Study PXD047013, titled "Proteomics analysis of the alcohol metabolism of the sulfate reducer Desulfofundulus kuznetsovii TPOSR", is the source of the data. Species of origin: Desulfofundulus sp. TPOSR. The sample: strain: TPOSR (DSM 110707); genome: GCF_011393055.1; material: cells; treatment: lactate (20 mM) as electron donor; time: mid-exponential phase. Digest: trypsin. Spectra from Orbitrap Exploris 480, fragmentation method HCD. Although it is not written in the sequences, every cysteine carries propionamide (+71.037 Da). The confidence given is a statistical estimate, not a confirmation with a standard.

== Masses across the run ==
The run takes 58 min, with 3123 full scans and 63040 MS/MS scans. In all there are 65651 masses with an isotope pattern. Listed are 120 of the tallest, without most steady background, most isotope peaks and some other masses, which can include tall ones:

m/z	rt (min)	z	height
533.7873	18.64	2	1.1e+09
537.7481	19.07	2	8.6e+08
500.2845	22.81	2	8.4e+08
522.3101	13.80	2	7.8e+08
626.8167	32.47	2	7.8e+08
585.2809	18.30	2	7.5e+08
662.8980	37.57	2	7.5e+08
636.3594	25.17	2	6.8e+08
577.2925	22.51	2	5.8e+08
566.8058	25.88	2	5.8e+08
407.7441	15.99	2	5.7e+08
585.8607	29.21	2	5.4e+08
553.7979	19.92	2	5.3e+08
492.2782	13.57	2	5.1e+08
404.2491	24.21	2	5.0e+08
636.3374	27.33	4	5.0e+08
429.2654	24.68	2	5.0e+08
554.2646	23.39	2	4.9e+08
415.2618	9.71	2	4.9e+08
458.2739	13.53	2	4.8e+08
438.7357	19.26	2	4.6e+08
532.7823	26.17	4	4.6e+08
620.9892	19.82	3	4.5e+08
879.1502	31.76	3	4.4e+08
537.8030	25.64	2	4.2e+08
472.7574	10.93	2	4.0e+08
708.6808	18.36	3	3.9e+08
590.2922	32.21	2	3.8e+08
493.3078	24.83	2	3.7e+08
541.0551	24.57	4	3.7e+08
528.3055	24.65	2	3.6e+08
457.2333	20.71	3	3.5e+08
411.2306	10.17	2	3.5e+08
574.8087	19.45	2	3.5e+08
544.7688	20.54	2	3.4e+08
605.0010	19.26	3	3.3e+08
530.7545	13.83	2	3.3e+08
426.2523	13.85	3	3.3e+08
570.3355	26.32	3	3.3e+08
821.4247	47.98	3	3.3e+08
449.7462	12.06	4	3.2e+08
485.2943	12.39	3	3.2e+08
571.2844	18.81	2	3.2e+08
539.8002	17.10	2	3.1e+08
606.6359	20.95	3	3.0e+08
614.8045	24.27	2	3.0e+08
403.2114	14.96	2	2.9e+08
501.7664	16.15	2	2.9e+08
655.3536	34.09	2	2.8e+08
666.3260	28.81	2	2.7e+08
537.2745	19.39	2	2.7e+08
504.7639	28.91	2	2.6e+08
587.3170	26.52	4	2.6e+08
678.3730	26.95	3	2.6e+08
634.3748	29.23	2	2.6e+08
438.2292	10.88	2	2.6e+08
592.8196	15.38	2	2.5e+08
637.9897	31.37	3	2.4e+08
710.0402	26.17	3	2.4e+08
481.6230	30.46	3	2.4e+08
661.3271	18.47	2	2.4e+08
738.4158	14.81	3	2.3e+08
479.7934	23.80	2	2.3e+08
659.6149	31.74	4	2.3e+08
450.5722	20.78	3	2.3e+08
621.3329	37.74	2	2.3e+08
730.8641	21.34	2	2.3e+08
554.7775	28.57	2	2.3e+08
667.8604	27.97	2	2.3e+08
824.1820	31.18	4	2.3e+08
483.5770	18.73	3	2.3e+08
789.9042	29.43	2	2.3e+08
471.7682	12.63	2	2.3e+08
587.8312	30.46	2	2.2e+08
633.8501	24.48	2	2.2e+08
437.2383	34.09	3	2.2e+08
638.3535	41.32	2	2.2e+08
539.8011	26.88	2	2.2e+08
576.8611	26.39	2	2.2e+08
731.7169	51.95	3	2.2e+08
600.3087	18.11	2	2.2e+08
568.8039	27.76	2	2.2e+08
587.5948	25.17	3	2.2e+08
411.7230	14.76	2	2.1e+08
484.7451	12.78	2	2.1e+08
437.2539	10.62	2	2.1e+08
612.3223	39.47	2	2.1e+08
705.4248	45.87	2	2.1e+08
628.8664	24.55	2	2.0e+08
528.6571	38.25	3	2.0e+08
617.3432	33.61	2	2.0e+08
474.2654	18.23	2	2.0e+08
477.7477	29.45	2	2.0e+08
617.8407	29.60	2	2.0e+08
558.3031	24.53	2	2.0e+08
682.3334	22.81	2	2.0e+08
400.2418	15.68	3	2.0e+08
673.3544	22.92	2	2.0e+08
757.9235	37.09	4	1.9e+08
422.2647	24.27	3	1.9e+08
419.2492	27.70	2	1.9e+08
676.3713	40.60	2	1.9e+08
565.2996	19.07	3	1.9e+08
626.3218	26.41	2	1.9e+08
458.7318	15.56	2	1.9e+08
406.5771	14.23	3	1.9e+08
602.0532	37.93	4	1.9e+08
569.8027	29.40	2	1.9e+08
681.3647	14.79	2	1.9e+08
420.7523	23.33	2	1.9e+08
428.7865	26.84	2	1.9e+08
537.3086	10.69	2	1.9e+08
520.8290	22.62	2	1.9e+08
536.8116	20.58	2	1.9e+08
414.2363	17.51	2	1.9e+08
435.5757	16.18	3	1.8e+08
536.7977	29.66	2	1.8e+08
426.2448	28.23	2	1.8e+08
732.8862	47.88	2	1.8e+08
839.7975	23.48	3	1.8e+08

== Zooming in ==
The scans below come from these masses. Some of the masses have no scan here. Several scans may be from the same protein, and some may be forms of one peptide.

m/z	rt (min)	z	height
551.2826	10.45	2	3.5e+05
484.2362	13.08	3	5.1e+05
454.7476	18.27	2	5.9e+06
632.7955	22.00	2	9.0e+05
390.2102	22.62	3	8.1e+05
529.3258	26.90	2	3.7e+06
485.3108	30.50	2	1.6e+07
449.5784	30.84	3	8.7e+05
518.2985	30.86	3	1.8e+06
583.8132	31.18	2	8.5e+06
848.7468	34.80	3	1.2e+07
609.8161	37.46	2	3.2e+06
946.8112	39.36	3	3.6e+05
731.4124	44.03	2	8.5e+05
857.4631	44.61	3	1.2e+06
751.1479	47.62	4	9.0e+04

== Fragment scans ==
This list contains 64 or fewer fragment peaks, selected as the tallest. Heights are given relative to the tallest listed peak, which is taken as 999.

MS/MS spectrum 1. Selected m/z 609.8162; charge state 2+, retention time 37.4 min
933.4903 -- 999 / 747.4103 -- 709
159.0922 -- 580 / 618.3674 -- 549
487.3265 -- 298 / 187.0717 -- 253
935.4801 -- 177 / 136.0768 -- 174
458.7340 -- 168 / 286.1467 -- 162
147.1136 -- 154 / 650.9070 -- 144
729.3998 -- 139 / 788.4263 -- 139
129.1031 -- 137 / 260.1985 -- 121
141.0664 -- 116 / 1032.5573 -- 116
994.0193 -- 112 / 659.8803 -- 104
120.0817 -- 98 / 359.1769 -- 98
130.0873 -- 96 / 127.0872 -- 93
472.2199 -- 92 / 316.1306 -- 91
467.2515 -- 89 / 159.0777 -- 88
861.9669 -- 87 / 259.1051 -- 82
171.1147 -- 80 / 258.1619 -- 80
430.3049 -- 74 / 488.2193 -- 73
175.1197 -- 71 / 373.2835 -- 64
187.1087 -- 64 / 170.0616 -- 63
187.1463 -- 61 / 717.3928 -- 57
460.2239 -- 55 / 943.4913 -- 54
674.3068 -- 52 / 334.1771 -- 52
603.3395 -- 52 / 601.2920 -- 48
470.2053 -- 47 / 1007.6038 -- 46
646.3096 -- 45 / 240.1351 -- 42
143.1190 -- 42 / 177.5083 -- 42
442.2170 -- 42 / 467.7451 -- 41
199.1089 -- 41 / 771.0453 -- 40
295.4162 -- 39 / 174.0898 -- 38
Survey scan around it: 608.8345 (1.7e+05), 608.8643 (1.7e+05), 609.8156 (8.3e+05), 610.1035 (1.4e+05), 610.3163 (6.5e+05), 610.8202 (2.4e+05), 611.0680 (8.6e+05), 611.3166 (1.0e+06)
Peak annotations:
129.1031: y1-H2O
130.0873: y1-NH3
143.1190: GL-CO internal
147.1136: y1
159.0777: a2
159.0922: W immonium
171.1147: GL internal
187.0717: b2
260.1985: y2
316.1306: WE internal
359.1769: MGGL internal
373.2835: y3
430.3049: y4
458.7340: y8-NH3²⁺
467.2515: y8²⁺
472.2199: b4
487.3265: y5
618.3674: y6
729.3998: y7-H2O
747.4103: y7
933.4903: y8
1032.5573: y9
Peptide call: ADVWEMGGLIK 99%
From: NADH-quinone oxidoreductase subunit L (SAMN02745219_02987, A0A1M6KW67, Desulfofundulus thermosubterraneus)

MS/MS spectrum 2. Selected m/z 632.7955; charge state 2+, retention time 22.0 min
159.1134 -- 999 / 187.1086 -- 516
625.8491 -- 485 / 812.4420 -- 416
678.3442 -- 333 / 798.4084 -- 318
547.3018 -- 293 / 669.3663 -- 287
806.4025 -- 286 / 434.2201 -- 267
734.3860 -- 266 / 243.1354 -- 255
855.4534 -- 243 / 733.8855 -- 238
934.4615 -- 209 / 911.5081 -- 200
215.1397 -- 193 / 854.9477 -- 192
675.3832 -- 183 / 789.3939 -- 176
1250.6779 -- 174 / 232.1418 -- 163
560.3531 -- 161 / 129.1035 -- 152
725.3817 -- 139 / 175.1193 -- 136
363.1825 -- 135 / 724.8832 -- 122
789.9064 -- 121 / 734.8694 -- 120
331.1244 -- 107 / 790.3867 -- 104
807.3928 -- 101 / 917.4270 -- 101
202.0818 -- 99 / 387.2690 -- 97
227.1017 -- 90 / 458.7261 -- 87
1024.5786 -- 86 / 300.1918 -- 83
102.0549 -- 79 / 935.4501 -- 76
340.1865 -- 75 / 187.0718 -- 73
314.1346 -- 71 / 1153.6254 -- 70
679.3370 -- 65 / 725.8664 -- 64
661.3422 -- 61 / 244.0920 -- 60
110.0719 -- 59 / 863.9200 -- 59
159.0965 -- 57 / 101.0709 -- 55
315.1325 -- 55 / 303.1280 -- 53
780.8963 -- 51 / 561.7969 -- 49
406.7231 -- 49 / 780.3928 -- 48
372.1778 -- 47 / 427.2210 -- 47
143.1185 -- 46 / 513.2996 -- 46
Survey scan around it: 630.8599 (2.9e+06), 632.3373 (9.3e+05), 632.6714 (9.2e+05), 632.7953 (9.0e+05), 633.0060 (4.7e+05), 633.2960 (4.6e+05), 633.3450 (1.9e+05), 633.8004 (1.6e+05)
Peak annotations:
101.0709: Q immonium
102.0549: E immonium
175.1193: y1
202.0818: b3
232.1418: y2
244.0920: GGE internal
303.1280: a4
315.1325: GEQ internal
331.1244: b4
363.1825: y3
434.2201: y4
547.3018: y5
678.3442: y6
806.4025: y7
917.4270: y8-NH3
934.4615: y8
Peptide call: SGGEQQMLAMGR 99%
From: Amino acid/amide ABC transporter ATP-binding protein 2, HAAT family (SAMN02745219_00933, A0A1M6DIN8, Desulfofundulus thermosubterraneus)

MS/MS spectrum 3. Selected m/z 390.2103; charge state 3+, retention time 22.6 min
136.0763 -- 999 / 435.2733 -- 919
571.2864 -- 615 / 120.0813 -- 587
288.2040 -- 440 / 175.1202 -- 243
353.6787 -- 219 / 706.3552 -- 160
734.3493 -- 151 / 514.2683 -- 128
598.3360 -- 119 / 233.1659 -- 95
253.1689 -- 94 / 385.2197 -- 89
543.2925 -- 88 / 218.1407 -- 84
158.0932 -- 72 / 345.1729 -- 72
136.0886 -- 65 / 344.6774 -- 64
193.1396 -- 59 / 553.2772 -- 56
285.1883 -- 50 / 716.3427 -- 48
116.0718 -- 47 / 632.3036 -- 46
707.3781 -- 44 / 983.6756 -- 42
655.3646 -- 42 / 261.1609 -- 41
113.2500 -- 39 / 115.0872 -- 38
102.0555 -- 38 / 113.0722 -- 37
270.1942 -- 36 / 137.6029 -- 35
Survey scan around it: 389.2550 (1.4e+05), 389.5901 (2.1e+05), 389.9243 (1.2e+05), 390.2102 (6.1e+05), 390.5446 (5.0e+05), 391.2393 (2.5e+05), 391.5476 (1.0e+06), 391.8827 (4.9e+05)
Peak annotations:
120.0813: F immonium
136.0763: Y immonium
158.0932: y1-NH3
175.1202: y1
218.1407: y3²⁺
233.1659: FI-CO internal
253.1689: b2-NH3
261.1609: FI internal
270.1942: b2
288.2040: y2
385.2197: b3
435.2733: y3
514.2683: b4
543.2925: a5
553.2772: b5-H2O
571.2864: b5
598.3360: y4
655.3646: y5
706.3552: a6
716.3427: b6-H2O
734.3493: b6
Peptide call: LRDQ[Deamidated]GYFIR 99%
From: Aldehyde ferredoxin oxidoreductase (GFC01_00365, A0A6N7IMD1, Desulfofundulus thermobenzoicus)

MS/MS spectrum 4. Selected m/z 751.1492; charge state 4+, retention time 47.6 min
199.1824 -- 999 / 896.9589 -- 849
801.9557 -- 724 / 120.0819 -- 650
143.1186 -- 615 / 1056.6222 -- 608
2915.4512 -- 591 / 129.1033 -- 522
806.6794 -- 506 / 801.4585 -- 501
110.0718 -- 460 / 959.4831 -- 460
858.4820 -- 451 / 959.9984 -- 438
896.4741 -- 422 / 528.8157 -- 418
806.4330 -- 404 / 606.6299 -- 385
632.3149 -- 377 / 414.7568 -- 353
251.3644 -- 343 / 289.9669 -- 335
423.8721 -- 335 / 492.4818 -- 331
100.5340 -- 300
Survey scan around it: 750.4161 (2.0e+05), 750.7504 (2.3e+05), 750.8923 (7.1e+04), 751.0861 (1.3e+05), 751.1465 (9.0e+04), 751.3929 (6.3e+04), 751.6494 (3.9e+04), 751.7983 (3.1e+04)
Peak annotations: none made
Peptide call: unknown

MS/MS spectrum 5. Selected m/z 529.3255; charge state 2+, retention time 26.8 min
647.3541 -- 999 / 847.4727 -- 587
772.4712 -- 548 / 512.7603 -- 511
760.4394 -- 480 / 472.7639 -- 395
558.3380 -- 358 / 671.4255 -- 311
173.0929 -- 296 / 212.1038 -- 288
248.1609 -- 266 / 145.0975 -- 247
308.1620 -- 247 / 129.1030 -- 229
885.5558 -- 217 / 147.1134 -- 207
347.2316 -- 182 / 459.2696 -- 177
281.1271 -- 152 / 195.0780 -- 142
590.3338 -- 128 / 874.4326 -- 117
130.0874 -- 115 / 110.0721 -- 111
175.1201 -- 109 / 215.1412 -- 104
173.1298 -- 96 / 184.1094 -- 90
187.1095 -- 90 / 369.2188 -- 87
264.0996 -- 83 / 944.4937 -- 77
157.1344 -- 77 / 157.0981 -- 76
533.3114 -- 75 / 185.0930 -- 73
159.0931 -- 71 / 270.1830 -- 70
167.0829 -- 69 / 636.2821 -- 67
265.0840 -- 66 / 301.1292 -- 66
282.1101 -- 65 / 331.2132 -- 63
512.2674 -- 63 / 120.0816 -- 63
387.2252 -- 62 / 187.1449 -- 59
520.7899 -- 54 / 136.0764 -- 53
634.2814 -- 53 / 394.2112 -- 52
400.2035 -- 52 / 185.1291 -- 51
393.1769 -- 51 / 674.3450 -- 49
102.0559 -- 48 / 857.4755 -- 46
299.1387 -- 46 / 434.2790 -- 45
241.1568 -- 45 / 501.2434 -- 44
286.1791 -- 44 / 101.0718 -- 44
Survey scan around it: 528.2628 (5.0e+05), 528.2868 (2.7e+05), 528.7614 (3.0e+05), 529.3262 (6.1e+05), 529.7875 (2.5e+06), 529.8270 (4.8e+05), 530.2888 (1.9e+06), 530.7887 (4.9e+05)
Peak annotations:
101.0718: Q immonium
145.0975: a2
173.0929: b2
175.1201: y1
286.1791: b3
331.2132: y3
369.2188: b4-H2O
387.2252: b4
434.2790: y8-H2O²⁺
459.2696: y4
558.3380: y5
671.4255: y6
772.4712: y7
885.5558: y8
Peptide call: ATLTLVQVGR 99%
From: Flagellar protein (fliO, A0A6N7IPA0, Desulfofundulus thermobenzoicus)

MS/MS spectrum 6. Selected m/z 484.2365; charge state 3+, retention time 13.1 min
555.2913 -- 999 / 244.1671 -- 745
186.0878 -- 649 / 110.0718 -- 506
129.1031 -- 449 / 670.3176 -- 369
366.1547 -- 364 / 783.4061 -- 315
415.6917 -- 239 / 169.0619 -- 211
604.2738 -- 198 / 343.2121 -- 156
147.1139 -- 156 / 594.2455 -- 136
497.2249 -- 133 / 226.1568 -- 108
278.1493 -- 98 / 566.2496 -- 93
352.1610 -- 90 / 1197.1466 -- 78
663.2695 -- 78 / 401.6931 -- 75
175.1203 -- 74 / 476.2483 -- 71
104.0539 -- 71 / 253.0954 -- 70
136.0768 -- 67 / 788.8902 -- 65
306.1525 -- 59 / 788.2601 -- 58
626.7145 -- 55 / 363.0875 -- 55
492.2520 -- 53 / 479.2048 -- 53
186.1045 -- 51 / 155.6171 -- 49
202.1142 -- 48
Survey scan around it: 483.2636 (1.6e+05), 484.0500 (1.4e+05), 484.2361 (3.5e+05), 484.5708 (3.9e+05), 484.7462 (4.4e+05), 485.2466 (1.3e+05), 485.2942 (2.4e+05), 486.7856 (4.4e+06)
Peak annotations:
110.0718: H immonium
129.1031: y1-H2O
136.0768: Y immonium
147.1139: y1
226.1568: y2-H2O
244.1671: y2
253.0954: b2
366.1547: b6²⁺
415.6917: b7²⁺
497.2249: b8²⁺
566.2496: a5
594.2455: b5
604.2738: b10²⁺
Peptide call: HDFGHHVYVDPK 99%
From: Phosphoesterase RecJ domain-containing protein (SAMN02745219_00309, A0A1M6B4V9, Desulfofundulus thermosubterraneus)
Looks chimeric with: GQIDPDAPR, charge 2, m/z 484.75; its peaks: y1 175.1203, b2 186.0878, y3 343.2121, y5 555.2913, y6 670.3176, y7 783.4061

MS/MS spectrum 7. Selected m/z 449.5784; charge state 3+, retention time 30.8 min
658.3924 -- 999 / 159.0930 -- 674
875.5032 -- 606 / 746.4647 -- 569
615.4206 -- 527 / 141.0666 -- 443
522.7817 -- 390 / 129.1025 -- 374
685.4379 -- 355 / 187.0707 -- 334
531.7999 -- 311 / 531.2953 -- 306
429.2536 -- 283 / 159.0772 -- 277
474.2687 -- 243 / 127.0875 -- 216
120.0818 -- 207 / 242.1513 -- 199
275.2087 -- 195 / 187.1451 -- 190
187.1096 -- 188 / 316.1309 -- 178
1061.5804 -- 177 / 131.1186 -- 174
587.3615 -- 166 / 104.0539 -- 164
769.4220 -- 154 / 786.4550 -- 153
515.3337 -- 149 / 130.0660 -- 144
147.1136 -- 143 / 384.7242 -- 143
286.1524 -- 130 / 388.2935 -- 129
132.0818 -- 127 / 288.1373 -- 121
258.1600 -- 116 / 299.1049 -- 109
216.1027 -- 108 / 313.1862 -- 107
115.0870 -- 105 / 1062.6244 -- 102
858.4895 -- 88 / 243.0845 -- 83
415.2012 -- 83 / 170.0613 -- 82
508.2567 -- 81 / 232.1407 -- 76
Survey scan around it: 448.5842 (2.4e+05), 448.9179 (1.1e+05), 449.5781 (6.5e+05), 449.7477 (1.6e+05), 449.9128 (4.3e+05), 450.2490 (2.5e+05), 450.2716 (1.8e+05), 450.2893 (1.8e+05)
Compared with scan 1, this peptide measures about 128.10 Da heavier. The peaks in common include scan 1's b2 and y1. Shifted by that mass: that scan's y2 to 388.2935 (y3 here), y5 to 615.4206 (y6 here), y6 to 746.4647 (y7 here), y7 to 875.5032 (y8 here), y8 to 1061.5804 (y9 here).
Peak annotations:
104.0539: M immonium
129.1025: y1-H2O
147.1136: y1
159.0772: a2
159.0930: W immonium
187.0707: b2
275.2087: y2
288.1373: WE-CO internal
316.1309: WE internal
388.2935: y3
415.2012: VWE internal
429.2536: y8-H2O²⁺
522.7817: y9-NH3²⁺
531.2953: y9²⁺
531.7999: y9²⁺ isotope
615.4206: y6
746.4647: y7
875.5032: y8
1061.5804: y9
Peptide call: ADVWEMGGLIKK 99%
From: NADH-quinone oxidoreductase subunit L (SAMN02745219_02987, A0A1M6KW67, Desulfofundulus thermosubterraneus)

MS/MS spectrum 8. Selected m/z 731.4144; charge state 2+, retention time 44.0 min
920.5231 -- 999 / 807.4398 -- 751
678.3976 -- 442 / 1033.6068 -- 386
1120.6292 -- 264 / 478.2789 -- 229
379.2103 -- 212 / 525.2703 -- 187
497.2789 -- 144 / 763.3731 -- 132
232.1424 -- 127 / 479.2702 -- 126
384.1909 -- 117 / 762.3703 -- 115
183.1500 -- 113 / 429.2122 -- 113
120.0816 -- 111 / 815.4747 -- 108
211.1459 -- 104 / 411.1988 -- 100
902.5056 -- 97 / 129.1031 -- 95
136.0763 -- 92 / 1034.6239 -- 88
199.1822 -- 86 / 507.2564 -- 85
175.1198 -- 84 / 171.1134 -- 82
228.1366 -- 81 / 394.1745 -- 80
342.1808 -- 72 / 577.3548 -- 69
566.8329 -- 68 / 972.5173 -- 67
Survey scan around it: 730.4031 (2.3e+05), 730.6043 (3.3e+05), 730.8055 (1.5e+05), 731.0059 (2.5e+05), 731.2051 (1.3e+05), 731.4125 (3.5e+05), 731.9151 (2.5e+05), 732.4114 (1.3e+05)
Peak annotations:
120.0816: F immonium
171.1134: b2
175.1198: y1
228.1366: b3
232.1424: y2
342.1808: b4
379.2103: y3
411.1988: b5-H2O
429.2122: b5
478.2789: y4
525.2703: b6-NH3
577.3548: y5
678.3976: y6
807.4398: y7
902.5056: y8-H2O
920.5231: y8
1033.6068: y9
1120.6292: y10
Peptide call: LGGNSLLETVVFGR 99%
From: succinate dehydrogenase (SAMN02745219_00429, A0A1M6BKN0, Desulfofundulus thermosubterraneus)

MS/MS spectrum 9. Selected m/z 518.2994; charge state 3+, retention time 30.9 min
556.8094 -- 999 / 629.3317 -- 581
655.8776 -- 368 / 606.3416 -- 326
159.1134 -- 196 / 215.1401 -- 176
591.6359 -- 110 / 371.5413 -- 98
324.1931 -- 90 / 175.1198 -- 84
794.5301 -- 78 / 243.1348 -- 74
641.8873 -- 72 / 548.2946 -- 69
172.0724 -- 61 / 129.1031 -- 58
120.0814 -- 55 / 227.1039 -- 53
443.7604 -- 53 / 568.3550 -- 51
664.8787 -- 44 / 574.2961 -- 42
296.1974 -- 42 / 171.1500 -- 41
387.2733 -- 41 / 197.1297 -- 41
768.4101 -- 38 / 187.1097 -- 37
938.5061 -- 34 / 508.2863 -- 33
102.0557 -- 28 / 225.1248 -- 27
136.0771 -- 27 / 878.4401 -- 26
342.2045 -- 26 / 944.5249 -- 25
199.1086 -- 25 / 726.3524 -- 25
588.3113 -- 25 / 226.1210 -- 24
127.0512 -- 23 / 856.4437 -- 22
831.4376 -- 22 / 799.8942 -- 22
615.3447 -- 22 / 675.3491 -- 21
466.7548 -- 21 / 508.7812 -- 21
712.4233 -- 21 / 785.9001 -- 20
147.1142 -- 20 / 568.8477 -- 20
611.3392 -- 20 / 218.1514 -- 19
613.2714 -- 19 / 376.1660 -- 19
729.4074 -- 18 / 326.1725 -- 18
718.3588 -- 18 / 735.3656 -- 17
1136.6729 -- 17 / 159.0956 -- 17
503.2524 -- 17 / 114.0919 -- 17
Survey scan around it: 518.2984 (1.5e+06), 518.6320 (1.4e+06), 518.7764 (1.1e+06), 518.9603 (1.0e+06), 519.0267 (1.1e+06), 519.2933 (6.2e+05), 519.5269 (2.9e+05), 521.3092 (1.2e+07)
Peak annotations:
102.0557: a1
175.1198: y1
197.1297: VP internal
199.1086: PE-CO internal
215.1401: a2
225.1248: b2-H2O
227.1039: PE internal
243.1348: b2
296.1974: VVP internal
324.1931: b3-H2O
326.1725: VPE internal
342.2045: b3
387.2733: y3
443.7604: y7²⁺
508.2863: y8²⁺
548.2946: y9-NH3²⁺
556.8094: y9²⁺
606.3416: y10²⁺
655.8776: y11²⁺
712.4233: y12²⁺
Peptide call: ELVVPEVERDLVR 99%
From: C_GCAxxG_C_C family probable redox protein (SAMN02745219_02990, A0A1M6KWE7, Desulfofundulus thermosubterraneus)

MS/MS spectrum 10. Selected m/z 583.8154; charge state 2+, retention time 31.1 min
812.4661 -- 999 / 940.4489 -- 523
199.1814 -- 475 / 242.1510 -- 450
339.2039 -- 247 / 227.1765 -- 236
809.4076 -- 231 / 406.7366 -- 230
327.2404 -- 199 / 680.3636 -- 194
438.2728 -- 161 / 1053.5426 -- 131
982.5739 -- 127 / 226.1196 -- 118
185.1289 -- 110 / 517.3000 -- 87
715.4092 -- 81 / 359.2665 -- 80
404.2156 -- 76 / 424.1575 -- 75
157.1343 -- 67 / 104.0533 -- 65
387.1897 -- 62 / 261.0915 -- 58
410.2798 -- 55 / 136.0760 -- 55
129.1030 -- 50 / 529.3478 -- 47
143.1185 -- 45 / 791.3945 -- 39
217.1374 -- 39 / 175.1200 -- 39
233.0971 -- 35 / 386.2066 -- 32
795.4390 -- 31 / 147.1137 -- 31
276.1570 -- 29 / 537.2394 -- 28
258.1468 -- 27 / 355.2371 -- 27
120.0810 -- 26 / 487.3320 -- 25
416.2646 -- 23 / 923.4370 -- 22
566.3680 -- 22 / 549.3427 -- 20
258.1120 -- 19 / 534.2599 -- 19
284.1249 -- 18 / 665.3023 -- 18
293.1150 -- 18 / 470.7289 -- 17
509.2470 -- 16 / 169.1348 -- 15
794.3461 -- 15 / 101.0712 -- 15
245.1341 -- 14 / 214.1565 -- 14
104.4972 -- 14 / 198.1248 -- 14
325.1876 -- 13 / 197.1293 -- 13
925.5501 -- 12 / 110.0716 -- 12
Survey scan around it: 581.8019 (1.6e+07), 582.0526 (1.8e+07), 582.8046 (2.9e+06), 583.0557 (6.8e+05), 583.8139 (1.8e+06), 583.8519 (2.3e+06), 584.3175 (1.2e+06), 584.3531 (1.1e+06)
Peak annotations:
101.0712: Q immonium
104.0533: M immonium
129.1030: y1-H2O
136.0760: Y immonium
147.1137: y1
199.1814: a2
227.1765: b2
258.1468: y2-H2O
276.1570: y2
386.2066: y3-H2O
387.1897: y3-NH3
404.2156: y3
424.1575: MEY internal
470.7289: y7²⁺
517.3000: y4
534.2599: EYLQ internal
537.2394: LMEY internal
680.3636: y5
791.3945: y6-H2O
809.4076: y6
940.4489: y7
1053.5426: y8
Peptide call: LLMEYLQEK 99%
From: C_GCAxxG_C_C family probable redox protein (SAMN02745219_02990, A0A1M6KWE7, Desulfofundulus thermosubterraneus)
Looks chimeric with: LAGLPGEILQR, charge 2, m/z 583.85; its peaks: y1 175.1200, b2 185.1289, b3 242.1510, b4 355.2371, y3 416.2646, y4 529.3478, y6 715.4092, y7 812.4661, y8 925.5501, y9 982.5739

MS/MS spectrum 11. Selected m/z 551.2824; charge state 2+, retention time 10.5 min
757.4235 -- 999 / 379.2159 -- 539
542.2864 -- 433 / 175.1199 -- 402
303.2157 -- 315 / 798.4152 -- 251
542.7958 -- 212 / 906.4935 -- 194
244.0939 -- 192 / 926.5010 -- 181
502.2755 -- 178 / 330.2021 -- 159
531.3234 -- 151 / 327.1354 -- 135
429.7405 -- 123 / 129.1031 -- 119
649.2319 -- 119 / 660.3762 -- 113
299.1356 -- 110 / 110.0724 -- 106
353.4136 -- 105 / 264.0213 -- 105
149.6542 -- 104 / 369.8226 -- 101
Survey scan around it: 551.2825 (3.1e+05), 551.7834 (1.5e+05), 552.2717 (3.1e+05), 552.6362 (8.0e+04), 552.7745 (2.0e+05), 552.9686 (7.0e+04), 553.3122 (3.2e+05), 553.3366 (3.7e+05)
Peak annotations:
175.1199: y1
244.0939: b2
303.2157: y2
327.1354: b3-H2O
379.2159: y6²⁺
429.7405: y7²⁺
531.3234: y4
660.3762: y5
757.4235: y6
Peptide call: ENTPEDLKR 99%
From: Aldehyde ferredoxin oxidoreductase (GFC01_00365, A0A6N7IMD1, Desulfofundulus thermobenzoicus)

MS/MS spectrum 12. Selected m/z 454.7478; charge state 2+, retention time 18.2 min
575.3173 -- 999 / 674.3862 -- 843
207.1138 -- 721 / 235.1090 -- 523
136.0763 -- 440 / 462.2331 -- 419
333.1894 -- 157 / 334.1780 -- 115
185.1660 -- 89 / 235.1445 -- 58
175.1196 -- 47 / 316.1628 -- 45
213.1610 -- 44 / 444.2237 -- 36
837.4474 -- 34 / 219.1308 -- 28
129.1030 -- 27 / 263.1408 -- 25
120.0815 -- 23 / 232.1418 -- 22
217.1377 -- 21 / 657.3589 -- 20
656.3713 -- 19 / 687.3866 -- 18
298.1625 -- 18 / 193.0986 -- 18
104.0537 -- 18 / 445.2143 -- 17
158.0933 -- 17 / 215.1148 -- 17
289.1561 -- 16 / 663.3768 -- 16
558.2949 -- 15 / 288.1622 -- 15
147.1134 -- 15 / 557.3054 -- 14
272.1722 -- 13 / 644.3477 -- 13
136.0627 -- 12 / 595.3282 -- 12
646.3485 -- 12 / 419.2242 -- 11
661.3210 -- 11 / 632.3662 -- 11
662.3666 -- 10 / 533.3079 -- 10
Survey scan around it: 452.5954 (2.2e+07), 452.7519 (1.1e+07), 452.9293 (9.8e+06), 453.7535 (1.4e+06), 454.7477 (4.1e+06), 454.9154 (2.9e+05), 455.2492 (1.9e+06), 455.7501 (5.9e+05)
Peak annotations:
136.0763: Y immonium
158.0933: y1-NH3
175.1196: y1
185.1660: VL-CO internal
207.1138: a2
213.1610: VL internal
215.1148: y2-NH3
232.1418: y2
235.1090: b2
235.1445: YV-CO internal
263.1408: YV internal
288.1622: y5²⁺
333.1894: y3
334.1780: b3
419.2242: y7²⁺
444.2237: y4-H2O
462.2331: y4
557.3054: y5-H2O
558.2949: b5-H2O
575.3173: y5
656.3713: y6-H2O
657.3589: y6-NH3
674.3862: y6
837.4474: y7
Peptide call: AYVLETGR 99%
From: Amino acid/amide ABC transporter ATP-binding protein 2, HAAT family (SAMN02745219_00933, A0A1M6DIN8, Desulfofundulus thermosubterraneus)

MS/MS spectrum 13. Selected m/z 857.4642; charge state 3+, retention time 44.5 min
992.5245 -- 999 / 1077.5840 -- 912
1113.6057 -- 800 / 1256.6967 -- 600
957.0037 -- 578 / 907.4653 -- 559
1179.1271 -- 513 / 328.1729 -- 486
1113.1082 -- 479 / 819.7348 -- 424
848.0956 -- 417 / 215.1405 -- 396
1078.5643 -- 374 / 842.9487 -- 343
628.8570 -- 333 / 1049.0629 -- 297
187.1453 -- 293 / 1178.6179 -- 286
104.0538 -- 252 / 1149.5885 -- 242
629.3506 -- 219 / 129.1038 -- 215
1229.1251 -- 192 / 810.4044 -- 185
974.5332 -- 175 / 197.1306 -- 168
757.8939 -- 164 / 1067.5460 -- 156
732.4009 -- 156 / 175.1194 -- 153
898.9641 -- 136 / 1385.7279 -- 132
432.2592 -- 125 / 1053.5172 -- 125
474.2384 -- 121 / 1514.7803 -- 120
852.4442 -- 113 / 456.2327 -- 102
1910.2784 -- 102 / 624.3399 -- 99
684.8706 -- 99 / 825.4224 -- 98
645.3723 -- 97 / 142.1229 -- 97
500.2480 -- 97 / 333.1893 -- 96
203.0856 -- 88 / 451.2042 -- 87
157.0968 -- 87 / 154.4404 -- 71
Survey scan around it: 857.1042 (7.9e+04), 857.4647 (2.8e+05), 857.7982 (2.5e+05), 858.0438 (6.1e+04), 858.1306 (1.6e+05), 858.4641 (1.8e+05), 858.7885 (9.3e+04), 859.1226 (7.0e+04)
Peak annotations:
104.0538: M immonium
175.1194: y1
187.1453: a2
197.1306: b2-H2O
203.0856: MA internal
215.1405: b2
328.1729: b3-H2O
333.1893: y3
432.2592: y4
456.2327: b5-H2O
474.2384: b5
628.8570: y12²⁺
645.3723: y6
684.8706: y13-NH3²⁺
732.4009: y7
757.8939: y14²⁺
842.9487: y16²⁺
898.9641: y17-NH3²⁺
907.4653: y17²⁺
957.0037: y18²⁺
974.5332: y9
992.5245: y19²⁺
1049.0629: y20²⁺
1077.5840: y21²⁺
1113.1082: y22²⁺
1113.6057: y22²⁺ isotope
1178.6179: y23²⁺
1179.1271: y23²⁺ isotope
1229.1251: y24²⁺
1256.6967: y12
1385.7279: y13
1514.7803: y14
Peptide call: LTMAGLAVEGLEEPGKEISNVVTGR 90%
From: Phenylalanine--tRNA ligase beta subunit (pheT, A0A1M6F6K9, Desulfofundulus thermosubterraneus)

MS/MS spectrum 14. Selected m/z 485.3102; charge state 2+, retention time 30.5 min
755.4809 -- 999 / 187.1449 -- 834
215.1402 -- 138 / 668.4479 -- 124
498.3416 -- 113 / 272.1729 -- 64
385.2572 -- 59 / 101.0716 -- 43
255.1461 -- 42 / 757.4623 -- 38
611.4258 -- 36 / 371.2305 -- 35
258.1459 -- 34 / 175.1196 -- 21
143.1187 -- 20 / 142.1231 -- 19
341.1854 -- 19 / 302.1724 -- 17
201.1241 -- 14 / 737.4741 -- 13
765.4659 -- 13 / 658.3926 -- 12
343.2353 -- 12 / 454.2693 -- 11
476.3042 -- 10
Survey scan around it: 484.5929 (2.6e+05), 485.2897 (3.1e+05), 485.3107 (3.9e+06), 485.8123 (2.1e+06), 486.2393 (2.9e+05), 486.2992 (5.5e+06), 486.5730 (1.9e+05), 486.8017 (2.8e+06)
Peak annotations:
175.1196: y1
187.1449: a2
201.1241: IS internal
215.1402: b2
255.1461: y2-NH3
258.1459: ISG internal
272.1729: y2
302.1724: b3
341.1854: b4-H2O
371.2305: ISGL internal
385.2572: y3
454.2693: b5-H2O
476.3042: prec-H2O²⁺
498.3416: y4
611.4258: y5
668.4479: y6
737.4741: y7-H2O
755.4809: y7
Peptide call: TISGLLIPR 99%
From: Amino acid/amide ABC transporter ATP-binding protein 2, HAAT family (SAMN02745219_00933, A0A1M6DIN8, Desulfofundulus thermosubterraneus)

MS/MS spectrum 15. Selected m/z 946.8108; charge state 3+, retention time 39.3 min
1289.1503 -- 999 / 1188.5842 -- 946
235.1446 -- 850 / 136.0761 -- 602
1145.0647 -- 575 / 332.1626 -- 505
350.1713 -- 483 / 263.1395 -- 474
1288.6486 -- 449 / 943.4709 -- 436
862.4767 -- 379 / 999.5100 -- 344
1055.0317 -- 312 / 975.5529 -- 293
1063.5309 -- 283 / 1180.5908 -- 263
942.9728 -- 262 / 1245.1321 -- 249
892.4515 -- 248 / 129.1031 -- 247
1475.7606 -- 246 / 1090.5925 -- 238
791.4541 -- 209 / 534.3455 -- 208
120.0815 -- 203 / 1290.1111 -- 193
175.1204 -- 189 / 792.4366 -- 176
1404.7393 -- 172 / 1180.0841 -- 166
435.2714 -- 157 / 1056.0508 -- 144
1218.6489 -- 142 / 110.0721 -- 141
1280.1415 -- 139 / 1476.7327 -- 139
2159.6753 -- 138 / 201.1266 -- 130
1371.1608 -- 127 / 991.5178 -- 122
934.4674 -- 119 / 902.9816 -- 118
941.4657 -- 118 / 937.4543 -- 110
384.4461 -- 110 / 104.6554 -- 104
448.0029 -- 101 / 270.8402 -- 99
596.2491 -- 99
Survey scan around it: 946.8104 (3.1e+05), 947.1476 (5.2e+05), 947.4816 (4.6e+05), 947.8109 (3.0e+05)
Peak annotations:
110.0721: H immonium
120.0815: F immonium
136.0761: Y immonium
175.1204: y1
235.1446: a2
263.1395: b2
332.1626: b3-H2O
350.1713: b3
435.2714: y3
534.3455: y4
791.4541: y6
862.4767: y7
892.4515: y16²⁺
934.4674: y17-NH3²⁺
937.4543: b8-NH3
942.9728: y17²⁺
943.4709: y17²⁺ isotope
975.5529: y8
999.5100: y18²⁺
1055.0317: y19-NH3²⁺
1063.5309: y19²⁺
1090.5925: y9
1145.0647: y20²⁺
1180.0841: y21-NH3²⁺
1180.5908: y21-NH3²⁺ isotope
1188.5842: y21²⁺
1218.6489: y10
1245.1321: y22²⁺
1280.1415: y23-NH3²⁺
1288.6486: y23²⁺
1289.1503: y23²⁺ isotope
1404.7393: y12
1475.7606: y13
Peptide call: VYSLSYQLTGNHADAQDLAQEVFIR 99%
From: RNA polymerase sigma factor (SAMN02745219_02080, A0A1M6HQI1, Desulfofundulus thermosubterraneus)

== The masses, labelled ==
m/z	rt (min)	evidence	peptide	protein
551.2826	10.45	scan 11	ENTPEDLKR	Aldehyde ferredoxin oxidoreductase (A0A6N7IMD1)
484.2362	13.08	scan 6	HDFGHHVYVDPK	Phosphoesterase RecJ domain-containing protein (A0A1M6B4V9)
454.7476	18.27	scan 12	AYVLETGR	Amino acid/amide ABC transporter ATP-binding protein 2, HAAT family (A0A1M6DIN8)
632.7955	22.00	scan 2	SGGEQQMLAMGR	Amino acid/amide ABC transporter ATP-binding protein 2, HAAT family (A0A1M6DIN8)
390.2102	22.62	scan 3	LRDQ[Deamidated]GYFIR	Aldehyde ferredoxin oxidoreductase (A0A6N7IMD1)
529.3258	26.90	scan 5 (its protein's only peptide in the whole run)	ATLTLVQVGR	fliO (rests on one peptide)
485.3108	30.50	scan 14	TISGLLIPR	Amino acid/amide ABC transporter ATP-binding protein 2, HAAT family (A0A1M6DIN8)
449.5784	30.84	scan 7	ADVWEMGGLIKK	NADH-quinone oxidoreductase subunit L (A0A1M6KW67)
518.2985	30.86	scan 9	ELVVPEVERDLVR	C_GCAxxG_C_C family probable redox protein (A0A1M6KWE7)
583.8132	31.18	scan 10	LLMEYLQEK	C_GCAxxG_C_C family probable redox protein (A0A1M6KWE7)
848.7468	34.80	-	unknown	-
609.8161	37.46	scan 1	ADVWEMGGLIK	NADH-quinone oxidoreductase subunit L (A0A1M6KW67)
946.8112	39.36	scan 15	VYSLSYQLTGNHADAQDLAQEVFIR	RNA polymerase sigma factor (A0A1M6HQI1)
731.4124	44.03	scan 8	LGGNSLLETVVFGR	succinate dehydrogenase (A0A1M6BKN0)
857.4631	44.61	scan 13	LTMAGLAVEGLEEPGKEISNVVTGR	pheT
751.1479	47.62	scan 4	unknown	-

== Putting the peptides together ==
- Scans 1 and 7: 2 peptides of NADH-quinone oxidoreductase subunit L (SAMN02745219_02987, A0A1M6KW67, Desulfofundulus thermosubterraneus). These scans cover residues 367-378 of its 639 residues.
- Scans 2, 12 and 14: 3 peptides of Amino acid/amide ABC transporter ATP-binding protein 2, HAAT family (SAMN02745219_00933, A0A1M6DIN8, Desulfofundulus thermosubterraneus). These scans cover residues 47-55, 137-148 and 205-212 of its 240 residues.
- Scans 3 and 11: 2 peptides of Aldehyde ferredoxin oxidoreductase (GFC01_00365, A0A6N7IMD1, Desulfofundulus thermobenzoicus). These scans cover residues 24-32 and 279-287 of its 610 residues.
- Scans 9 and 10: 2 peptides of C_GCAxxG_C_C family probable redox protein (SAMN02745219_02990, A0A1M6KWE7, Desulfofundulus thermosubterraneus). These scans cover residues 33-45 and 134-142 of its 145 residues.